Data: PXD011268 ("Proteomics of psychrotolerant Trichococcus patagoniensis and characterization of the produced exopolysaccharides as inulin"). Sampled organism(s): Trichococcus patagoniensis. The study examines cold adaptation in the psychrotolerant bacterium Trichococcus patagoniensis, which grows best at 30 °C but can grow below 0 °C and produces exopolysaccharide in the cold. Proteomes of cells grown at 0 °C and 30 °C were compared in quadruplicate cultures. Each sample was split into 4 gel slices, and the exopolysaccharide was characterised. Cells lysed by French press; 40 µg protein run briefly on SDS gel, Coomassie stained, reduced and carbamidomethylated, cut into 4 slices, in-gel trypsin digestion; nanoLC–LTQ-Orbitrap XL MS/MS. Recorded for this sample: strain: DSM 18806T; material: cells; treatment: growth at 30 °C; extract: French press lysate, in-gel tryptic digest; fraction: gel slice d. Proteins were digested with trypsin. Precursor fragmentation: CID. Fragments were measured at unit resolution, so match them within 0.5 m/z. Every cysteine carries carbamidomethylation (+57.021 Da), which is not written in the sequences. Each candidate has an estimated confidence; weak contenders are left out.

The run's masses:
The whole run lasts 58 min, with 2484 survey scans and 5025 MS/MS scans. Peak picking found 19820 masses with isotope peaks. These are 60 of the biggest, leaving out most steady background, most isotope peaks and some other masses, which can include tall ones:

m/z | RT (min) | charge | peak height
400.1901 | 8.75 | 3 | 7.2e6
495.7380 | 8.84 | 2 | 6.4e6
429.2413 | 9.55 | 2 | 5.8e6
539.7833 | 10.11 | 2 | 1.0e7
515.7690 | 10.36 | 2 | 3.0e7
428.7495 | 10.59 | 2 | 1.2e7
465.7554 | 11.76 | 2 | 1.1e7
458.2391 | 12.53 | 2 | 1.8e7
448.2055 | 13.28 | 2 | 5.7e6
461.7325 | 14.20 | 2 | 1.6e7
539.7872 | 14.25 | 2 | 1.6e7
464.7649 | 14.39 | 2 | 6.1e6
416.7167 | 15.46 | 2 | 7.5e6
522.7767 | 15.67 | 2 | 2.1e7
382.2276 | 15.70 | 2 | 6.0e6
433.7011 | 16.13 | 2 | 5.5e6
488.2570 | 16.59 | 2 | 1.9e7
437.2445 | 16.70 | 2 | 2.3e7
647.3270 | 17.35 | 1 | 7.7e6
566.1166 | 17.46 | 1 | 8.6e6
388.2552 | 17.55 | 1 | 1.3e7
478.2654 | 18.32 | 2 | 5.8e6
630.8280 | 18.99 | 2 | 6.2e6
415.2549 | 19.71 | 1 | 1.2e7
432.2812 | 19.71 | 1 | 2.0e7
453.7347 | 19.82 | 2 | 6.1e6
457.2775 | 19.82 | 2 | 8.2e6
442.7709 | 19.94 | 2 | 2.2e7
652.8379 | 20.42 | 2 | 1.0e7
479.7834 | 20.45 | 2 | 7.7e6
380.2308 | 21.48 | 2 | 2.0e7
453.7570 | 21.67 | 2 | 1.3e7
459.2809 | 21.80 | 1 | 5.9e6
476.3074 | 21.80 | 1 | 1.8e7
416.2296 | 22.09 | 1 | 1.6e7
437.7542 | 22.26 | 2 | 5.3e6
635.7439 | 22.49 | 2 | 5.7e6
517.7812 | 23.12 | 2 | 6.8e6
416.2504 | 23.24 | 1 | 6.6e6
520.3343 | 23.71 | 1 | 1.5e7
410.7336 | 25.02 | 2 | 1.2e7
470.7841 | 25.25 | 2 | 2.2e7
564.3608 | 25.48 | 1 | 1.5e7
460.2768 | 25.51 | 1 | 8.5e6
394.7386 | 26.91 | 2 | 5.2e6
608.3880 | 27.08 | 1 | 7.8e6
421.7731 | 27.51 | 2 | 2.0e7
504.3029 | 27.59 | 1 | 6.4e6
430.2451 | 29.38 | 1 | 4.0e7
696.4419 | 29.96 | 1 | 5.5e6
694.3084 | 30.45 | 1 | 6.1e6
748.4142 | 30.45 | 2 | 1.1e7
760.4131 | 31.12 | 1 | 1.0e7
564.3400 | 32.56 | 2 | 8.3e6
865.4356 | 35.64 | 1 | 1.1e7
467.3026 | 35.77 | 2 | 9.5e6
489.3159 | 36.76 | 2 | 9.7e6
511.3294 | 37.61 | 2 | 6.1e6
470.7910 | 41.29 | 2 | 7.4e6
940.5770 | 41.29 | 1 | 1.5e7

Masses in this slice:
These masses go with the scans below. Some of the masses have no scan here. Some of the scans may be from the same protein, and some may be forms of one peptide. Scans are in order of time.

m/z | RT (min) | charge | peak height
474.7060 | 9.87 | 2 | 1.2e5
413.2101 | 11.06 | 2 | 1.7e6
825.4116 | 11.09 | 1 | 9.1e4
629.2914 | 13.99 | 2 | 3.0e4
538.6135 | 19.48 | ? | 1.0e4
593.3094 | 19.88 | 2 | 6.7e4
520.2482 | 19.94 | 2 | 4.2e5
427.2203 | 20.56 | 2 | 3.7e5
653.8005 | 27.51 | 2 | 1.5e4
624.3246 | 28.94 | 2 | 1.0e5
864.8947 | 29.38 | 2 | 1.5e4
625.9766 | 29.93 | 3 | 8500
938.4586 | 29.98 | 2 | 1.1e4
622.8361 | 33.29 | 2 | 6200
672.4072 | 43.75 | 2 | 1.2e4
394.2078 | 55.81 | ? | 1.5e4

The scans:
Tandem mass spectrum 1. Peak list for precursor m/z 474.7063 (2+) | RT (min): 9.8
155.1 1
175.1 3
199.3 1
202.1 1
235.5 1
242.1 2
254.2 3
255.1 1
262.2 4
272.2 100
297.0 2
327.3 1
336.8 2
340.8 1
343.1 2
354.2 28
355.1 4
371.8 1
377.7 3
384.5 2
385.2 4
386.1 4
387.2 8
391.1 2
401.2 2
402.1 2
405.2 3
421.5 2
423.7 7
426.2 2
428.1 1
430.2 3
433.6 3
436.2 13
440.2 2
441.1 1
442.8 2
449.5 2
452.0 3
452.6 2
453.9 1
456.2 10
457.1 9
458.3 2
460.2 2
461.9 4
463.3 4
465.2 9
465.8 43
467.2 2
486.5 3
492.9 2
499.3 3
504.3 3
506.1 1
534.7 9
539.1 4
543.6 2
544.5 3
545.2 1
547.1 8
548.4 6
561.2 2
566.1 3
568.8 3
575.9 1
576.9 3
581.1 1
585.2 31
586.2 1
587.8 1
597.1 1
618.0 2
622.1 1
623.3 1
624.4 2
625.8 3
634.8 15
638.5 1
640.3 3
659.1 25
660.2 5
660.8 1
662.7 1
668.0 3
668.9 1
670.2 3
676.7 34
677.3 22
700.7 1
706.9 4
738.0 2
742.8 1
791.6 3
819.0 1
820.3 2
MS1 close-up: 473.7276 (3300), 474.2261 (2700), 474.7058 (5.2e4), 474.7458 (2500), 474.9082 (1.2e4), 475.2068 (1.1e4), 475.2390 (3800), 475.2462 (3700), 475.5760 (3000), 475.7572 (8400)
Call: QICCDPR
Match probability: 0.99
Protein: SNF2 family DNA or RNA helicase (C8U37_10916, A0A2T5IKA2)
Ion assignments:
m/z 175.1: y1
m/z 254.2: y2-H2O
m/z 272.2: y2
m/z 354.2: y5 2+
m/z 385.2: b3-NH3
m/z 387.2: y3
m/z 402.1: b3
m/z 465.8: prec-H2O 2+
m/z 547.1: y4
m/z 659.1: b5-H2O
m/z 677.3: b5

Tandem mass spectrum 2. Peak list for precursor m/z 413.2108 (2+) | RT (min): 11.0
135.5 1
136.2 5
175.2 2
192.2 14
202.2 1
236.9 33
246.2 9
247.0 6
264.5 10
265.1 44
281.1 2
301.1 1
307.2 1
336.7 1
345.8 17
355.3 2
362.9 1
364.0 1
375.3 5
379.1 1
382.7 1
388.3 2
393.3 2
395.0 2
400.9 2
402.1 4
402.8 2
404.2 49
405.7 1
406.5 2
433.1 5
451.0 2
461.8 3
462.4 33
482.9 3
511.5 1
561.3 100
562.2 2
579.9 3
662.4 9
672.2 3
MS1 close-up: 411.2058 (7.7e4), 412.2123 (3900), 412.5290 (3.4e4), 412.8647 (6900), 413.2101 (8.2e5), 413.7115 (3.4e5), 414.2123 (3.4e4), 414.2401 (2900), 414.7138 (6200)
Call: YTVSEAR
Match probability: 0.99
Protein: DNA-directed RNA polymerase subunit beta (rpoB, A0A2T5IJE2)
Ion assignments:
m/z 236.9: a2
m/z 246.2: y2
m/z 265.1: b2
m/z 375.3: y3
m/z 404.2: prec-H2O 2+
m/z 433.1: b4-H2O
m/z 462.4: y4
m/z 561.3: y5
m/z 662.4: y6

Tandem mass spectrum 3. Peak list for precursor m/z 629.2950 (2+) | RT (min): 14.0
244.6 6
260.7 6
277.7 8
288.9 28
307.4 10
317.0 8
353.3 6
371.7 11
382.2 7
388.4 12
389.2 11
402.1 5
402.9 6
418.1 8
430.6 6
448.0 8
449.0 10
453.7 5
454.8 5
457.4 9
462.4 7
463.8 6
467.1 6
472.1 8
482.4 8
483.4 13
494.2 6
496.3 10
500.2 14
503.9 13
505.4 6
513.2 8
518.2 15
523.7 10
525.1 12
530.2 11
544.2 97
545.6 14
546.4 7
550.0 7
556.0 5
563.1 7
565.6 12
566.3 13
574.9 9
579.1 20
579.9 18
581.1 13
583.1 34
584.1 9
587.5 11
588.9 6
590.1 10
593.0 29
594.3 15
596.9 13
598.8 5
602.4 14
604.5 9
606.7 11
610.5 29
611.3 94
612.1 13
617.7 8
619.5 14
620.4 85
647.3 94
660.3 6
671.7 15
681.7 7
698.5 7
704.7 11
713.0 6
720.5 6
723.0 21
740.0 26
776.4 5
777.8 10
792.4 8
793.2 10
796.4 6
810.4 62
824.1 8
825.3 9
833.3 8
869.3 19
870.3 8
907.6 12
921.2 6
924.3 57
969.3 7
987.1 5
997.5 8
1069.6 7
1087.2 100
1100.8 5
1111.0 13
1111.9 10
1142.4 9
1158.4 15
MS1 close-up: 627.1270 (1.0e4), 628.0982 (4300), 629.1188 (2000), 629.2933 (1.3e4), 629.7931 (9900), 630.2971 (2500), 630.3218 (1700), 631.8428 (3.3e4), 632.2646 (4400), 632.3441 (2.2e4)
Call: VAYNYEEQNK
Match probability: 0.99
Protein: Thymidine kinase (tdk, A0A2T5IN45)
Ion assignments:
m/z 448.0: b4
m/z 500.2: y4-H2O
m/z 518.2: y4
m/z 544.2: y8 2+
m/z 594.3: b5-NH3
m/z 611.3: b5
m/z 612.1: b5 iso1
m/z 620.4: prec-H2O 2+
m/z 647.3: y5
m/z 792.4: y6-H2O
m/z 810.4: y6
m/z 869.3: b7
m/z 870.3: b7 iso1
m/z 924.3: y7
m/z 969.3: a8
m/z 997.5: b8
m/z 1087.2: y8
m/z 1158.4: y9

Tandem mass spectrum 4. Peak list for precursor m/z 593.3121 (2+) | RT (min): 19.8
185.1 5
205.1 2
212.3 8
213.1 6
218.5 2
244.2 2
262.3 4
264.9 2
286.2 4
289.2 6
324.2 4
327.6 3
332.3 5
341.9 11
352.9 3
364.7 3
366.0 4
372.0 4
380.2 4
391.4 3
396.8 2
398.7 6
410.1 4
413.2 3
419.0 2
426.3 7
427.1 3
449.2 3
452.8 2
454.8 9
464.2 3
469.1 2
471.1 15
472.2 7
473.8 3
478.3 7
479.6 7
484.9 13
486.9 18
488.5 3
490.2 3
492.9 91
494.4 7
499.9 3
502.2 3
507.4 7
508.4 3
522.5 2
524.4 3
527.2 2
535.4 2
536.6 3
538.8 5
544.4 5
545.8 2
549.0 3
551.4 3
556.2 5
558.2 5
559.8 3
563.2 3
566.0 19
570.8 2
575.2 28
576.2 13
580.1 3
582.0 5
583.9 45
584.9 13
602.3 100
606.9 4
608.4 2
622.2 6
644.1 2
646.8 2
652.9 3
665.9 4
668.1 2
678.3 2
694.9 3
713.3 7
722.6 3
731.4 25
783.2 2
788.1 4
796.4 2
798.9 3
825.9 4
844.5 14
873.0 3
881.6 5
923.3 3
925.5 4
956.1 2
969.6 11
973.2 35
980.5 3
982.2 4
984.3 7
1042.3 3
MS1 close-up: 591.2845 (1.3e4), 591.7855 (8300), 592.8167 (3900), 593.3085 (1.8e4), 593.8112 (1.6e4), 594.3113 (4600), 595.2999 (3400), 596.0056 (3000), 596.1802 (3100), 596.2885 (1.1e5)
Call: IVELEPSENR
Match probability: 0.99
Protein: SSU ribosomal protein S1P (C8U37_10772, A0A2T5ILJ9)
Ion assignments:
m/z 341.9: b3
m/z 454.8: b4
m/z 486.9: y8 2+ or y4-H2O
m/z 566.0: b5-H2O
m/z 602.3: y5
m/z 844.5: y7
m/z 973.2: y8

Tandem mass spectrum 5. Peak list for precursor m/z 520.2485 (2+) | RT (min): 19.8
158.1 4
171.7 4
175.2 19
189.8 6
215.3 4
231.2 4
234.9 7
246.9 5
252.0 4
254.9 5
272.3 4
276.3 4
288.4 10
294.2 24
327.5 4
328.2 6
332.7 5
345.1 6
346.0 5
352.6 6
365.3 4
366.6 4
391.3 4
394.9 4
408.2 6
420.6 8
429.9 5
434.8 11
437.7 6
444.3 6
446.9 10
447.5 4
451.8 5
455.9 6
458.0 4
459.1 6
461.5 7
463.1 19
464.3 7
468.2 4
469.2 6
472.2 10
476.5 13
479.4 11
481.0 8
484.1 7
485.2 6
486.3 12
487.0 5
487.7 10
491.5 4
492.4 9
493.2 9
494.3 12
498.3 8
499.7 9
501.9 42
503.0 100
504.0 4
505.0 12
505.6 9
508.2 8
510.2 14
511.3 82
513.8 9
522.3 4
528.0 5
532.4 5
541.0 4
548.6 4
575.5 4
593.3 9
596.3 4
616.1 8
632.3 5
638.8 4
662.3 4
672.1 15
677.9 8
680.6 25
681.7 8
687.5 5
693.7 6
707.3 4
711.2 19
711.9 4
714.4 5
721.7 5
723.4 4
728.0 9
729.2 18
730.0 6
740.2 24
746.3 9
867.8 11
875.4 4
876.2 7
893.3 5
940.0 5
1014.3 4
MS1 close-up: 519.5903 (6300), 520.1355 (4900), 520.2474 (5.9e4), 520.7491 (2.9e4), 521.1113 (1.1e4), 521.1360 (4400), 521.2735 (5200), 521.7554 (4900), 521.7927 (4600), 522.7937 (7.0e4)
Call: NGQM(ox)EGIFK
Match probability: 0.99
Protein: Uncharacterized protein (C8U37_12429, A0A2T5IBB8)
Ion assignments:
m/z 294.2: y2
m/z 434.8: y7 2+
m/z 446.9: b4
m/z 463.1: y8 2+
m/z 511.3: prec-H2O 2+
m/z 593.3: y5
m/z 616.1: b6-NH3
m/z 729.2: b7-NH3
m/z 740.2: y6
m/z 746.3: b7
m/z 876.2: b8-NH3
m/z 893.3: b8

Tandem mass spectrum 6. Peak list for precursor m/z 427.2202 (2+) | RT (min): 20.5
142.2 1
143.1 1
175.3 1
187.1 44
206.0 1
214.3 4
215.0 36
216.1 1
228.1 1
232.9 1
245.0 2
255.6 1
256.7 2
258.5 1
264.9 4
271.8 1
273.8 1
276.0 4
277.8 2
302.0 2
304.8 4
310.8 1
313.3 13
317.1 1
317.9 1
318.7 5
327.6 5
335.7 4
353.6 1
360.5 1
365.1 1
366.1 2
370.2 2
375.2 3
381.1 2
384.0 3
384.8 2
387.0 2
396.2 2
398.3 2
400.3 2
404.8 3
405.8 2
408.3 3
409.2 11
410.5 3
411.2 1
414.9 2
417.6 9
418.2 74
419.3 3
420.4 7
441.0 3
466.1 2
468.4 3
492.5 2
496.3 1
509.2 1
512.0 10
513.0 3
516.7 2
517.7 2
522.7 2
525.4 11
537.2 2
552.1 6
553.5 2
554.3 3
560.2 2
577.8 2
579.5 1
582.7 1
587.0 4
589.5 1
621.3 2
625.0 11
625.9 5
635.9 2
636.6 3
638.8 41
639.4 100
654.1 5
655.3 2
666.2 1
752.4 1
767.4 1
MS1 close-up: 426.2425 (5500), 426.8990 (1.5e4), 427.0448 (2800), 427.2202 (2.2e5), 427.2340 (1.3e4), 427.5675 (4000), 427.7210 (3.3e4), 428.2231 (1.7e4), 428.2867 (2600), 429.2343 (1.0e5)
Call: TLSFEEK
Match probability: 0.90
Protein: Uncharacterized protein (C8U37_12429, A0A2T5IBB8)
Ion assignments:
m/z 187.1: a2
m/z 215.0: b2
m/z 276.0: y2
m/z 302.0: b3
m/z 387.0: y3-H2O
m/z 418.2: prec-H2O 2+
m/z 552.1: y4
m/z 639.4: y5

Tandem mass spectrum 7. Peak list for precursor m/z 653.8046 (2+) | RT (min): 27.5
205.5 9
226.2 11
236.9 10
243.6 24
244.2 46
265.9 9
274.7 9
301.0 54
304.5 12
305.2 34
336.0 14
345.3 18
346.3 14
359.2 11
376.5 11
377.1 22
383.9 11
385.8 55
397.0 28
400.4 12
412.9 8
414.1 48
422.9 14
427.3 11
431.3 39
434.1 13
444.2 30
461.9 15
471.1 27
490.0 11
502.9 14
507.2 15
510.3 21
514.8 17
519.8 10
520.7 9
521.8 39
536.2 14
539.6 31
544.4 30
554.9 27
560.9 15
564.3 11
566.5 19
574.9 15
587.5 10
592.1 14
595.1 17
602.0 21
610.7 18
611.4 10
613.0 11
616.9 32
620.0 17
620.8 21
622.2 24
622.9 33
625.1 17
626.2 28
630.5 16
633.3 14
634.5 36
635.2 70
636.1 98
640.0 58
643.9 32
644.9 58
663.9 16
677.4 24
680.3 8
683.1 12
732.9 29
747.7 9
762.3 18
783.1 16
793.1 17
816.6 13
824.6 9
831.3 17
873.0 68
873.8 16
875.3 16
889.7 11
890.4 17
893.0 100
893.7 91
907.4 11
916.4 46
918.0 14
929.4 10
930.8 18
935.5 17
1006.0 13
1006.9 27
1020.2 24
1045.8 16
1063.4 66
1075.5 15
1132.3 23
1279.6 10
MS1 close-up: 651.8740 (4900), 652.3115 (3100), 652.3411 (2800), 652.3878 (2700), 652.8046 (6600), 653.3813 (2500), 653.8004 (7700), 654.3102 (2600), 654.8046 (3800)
Call: DQGITDEMLER
Match probability: 0.99
Protein: Aldehyde-alcohol dehydrogenase (C8U37_1337, A0A2T5I843)
Ion assignments:
m/z 244.2: b2
m/z 301.0: b3
m/z 397.0: b4-NH3
m/z 414.1: b4
m/z 644.9: prec-H2O 2+
m/z 677.4: y5
m/z 890.4: b8
m/z 893.0: y7
m/z 1063.4: y9
m/z 1132.3: b10

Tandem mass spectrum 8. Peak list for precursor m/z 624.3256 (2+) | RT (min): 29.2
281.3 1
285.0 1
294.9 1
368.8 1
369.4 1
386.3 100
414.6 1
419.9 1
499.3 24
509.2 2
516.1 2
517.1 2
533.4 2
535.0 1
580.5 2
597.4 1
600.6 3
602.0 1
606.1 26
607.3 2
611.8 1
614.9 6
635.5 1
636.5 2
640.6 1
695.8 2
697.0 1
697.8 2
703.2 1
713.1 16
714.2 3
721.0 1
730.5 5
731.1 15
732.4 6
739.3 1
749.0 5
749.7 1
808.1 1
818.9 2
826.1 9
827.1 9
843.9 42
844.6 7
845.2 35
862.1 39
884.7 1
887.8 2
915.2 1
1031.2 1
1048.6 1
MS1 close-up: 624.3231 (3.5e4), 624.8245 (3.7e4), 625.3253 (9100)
Call: ESFGNTLIPNR
Match probability: 0.99
Protein: DNA-directed RNA polymerase subunit beta (rpoB, A0A2T5IJE2)
Ion assignments:
m/z 499.3: y4
m/z 614.9: prec-H2O 2+
m/z 713.1: y6
m/z 714.2: y6 iso1
m/z 731.1: b7-H2O
m/z 749.0: b7
m/z 827.1: y7
m/z 843.9: b8-H2O
m/z 862.1: b8

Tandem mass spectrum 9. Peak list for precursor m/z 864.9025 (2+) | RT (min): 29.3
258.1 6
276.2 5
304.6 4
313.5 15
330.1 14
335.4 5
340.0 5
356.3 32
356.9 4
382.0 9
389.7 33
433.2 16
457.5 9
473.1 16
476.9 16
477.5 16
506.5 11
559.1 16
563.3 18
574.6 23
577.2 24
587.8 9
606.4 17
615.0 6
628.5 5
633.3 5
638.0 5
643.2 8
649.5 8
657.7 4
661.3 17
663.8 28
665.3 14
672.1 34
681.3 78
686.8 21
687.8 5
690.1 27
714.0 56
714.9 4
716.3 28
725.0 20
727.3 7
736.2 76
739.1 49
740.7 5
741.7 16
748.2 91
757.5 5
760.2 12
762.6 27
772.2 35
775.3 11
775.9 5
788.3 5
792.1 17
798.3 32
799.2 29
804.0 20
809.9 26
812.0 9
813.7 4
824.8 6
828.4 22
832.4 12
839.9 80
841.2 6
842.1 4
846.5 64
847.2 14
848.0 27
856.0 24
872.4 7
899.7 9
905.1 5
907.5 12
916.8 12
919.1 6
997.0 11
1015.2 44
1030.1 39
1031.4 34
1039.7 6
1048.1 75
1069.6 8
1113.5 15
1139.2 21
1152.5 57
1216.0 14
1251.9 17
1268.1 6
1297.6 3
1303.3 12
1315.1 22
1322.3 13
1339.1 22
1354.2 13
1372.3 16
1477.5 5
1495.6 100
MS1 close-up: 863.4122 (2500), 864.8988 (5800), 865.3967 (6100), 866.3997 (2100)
Call: DAAVGYLNDEGFSRTN
Match probability: 0.99
Protein: Uncharacterized protein (C8U37_12429, A0A2T5IBB8)
Ion assignments:
m/z 258.1: b3
m/z 340.0: b4-NH3
m/z 356.9: b4
m/z 476.9: y4
m/z 559.1: b6-H2O
m/z 577.2: b6
m/z 672.1: b7-H2O
m/z 681.3: y6
m/z 686.8: y12 2+
m/z 690.1: b7
m/z 727.3: y13-H2O 2+
m/z 736.2: y13 2+
m/z 748.2: b14 2+
m/z 772.2: y14 2+
m/z 856.0: prec-H2O 2+
m/z 919.1: b9
m/z 1048.1: b10
m/z 1152.5: y10
m/z 1322.3: b13-NH3
m/z 1372.3: y12
m/z 1477.5: b14-H2O
m/z 1495.6: b14

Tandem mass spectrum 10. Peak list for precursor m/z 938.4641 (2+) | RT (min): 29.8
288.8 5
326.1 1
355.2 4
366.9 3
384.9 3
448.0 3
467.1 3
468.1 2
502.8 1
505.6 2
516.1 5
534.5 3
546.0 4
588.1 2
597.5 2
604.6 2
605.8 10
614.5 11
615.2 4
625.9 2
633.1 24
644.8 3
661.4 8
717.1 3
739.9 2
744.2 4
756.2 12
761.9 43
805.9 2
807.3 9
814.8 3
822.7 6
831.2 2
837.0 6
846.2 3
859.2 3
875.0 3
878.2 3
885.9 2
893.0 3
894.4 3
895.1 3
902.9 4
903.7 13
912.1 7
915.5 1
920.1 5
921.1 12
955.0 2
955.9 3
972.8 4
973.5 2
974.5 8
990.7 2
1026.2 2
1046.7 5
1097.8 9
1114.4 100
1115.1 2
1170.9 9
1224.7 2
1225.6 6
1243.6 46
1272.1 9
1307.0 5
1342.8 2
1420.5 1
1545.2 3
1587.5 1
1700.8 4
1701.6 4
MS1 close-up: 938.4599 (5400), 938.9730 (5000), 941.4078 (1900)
Call: AIFSDVEPNPTTDTVNR
Match probability: 0.99
Protein: Aldehyde-alcohol dehydrogenase (C8U37_1337, A0A2T5I843)
Ion assignments:
m/z 516.1: b5-H2O
m/z 615.2: b6-H2O
m/z 633.1: b6
m/z 744.2: b7-H2O
m/z 761.9: b7
m/z 846.2: y15 2+
m/z 859.2: b8
m/z 902.9: y16 2+
m/z 903.7: y8
m/z 1114.4: y10
m/z 1225.6: y11-H2O
m/z 1243.6: y11
m/z 1701.6: b16

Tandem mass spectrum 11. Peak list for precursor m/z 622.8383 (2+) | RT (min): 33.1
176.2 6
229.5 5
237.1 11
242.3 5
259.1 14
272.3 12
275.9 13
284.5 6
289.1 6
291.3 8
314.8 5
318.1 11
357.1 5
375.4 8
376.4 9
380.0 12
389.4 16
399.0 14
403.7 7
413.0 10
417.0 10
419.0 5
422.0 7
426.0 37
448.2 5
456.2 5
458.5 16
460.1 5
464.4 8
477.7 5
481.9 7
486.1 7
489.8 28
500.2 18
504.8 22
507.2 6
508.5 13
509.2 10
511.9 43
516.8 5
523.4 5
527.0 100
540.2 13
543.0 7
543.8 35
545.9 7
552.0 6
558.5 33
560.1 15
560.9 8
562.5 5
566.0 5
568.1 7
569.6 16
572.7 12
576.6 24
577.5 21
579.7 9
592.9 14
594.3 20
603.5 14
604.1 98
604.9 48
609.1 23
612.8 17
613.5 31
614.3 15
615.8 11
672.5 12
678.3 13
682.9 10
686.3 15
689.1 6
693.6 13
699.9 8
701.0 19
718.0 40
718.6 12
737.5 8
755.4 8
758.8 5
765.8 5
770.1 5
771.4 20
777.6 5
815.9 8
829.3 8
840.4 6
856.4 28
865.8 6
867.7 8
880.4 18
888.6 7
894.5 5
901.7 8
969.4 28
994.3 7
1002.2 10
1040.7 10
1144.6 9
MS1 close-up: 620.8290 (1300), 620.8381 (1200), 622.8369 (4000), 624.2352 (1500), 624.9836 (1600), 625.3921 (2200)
Call: FQLTDIPSAPR
Match probability: 0.99
Protein: Chaperone protein DnaK (dnaK, A0A2T5ILN3)
Ion assignments:
m/z 275.9: b2
m/z 413.0: y4-NH3
m/z 489.8: b4
m/z 527.0: y5
m/z 613.5: prec-H2O 2+
m/z 701.0: b6-NH3
m/z 718.0: b6
m/z 856.4: y8
m/z 969.4: y9

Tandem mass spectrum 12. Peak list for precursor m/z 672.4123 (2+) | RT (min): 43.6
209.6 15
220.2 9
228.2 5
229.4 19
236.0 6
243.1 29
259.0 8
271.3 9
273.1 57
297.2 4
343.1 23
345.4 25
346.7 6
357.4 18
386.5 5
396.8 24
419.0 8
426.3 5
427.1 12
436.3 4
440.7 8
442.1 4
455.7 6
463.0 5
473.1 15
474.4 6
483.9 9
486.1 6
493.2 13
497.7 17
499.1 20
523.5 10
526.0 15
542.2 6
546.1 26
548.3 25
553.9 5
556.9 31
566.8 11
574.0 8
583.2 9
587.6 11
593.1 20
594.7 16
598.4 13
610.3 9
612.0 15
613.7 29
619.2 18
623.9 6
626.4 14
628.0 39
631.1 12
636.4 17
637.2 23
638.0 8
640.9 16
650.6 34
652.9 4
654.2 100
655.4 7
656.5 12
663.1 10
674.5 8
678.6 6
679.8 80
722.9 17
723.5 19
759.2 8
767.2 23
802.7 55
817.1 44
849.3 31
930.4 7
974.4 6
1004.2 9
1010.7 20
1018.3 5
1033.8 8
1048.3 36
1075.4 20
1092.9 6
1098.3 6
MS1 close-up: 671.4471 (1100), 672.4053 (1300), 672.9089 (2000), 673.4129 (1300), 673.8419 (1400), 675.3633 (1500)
Call: no reliable match

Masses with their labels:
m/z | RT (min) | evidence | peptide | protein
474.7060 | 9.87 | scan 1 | QICCDPR | SNF2 family DNA or RNA helicase (A0A2T5IKA2)
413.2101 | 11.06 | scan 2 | YTVSEAR | rpoB
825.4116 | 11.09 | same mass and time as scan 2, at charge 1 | YTVSEAR | rpoB
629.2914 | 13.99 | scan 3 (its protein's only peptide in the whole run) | VAYNYEEQNK | tdk (rests on one peptide)
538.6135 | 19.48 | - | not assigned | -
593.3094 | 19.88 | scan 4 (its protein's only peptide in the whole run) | IVELEPSENR | SSU ribosomal protein S1P (A0A2T5ILJ9) (rests on one peptide)
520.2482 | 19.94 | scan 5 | NGQM(ox)EGIFK | Uncharacterized protein (A0A2T5IBB8)
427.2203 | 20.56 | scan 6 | TLSFEEK | Uncharacterized protein (A0A2T5IBB8)
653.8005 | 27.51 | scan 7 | DQGITDEMLER | Aldehyde-alcohol dehydrogenase (A0A2T5I843)
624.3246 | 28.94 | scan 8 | ESFGNTLIPNR | rpoB
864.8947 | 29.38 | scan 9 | DAAVGYLNDEGFSRTN | Uncharacterized protein (A0A2T5IBB8)
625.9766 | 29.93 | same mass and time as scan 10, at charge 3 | AIFSDVEPNPTTDTVNR | Aldehyde-alcohol dehydrogenase (A0A2T5I843)
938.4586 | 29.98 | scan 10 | AIFSDVEPNPTTDTVNR | Aldehyde-alcohol dehydrogenase (A0A2T5I843)
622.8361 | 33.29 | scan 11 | FQLTDIPSAPR | dnaK
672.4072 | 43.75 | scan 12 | not assigned | -
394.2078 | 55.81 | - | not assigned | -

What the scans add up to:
- Scans 2 and 8: 2 peptides of DNA-directed RNA polymerase subunit beta (rpoB, A0A2T5IJE2). These scans cover residues 76-82 and 156-166 of its 1175 residues.
- Scans 5, 6 and 9: 3 peptides of Uncharacterized protein (C8U37_12429, A0A2T5IBB8). These scans cover residues 2-8, 128-136 and 139-154 of its 154 residues.
- Scans 7 and 10: 2 peptides of Aldehyde-alcohol dehydrogenase (C8U37_1337, A0A2T5I843). These scans cover residues 520-536 and 820-830 of its 867 residues.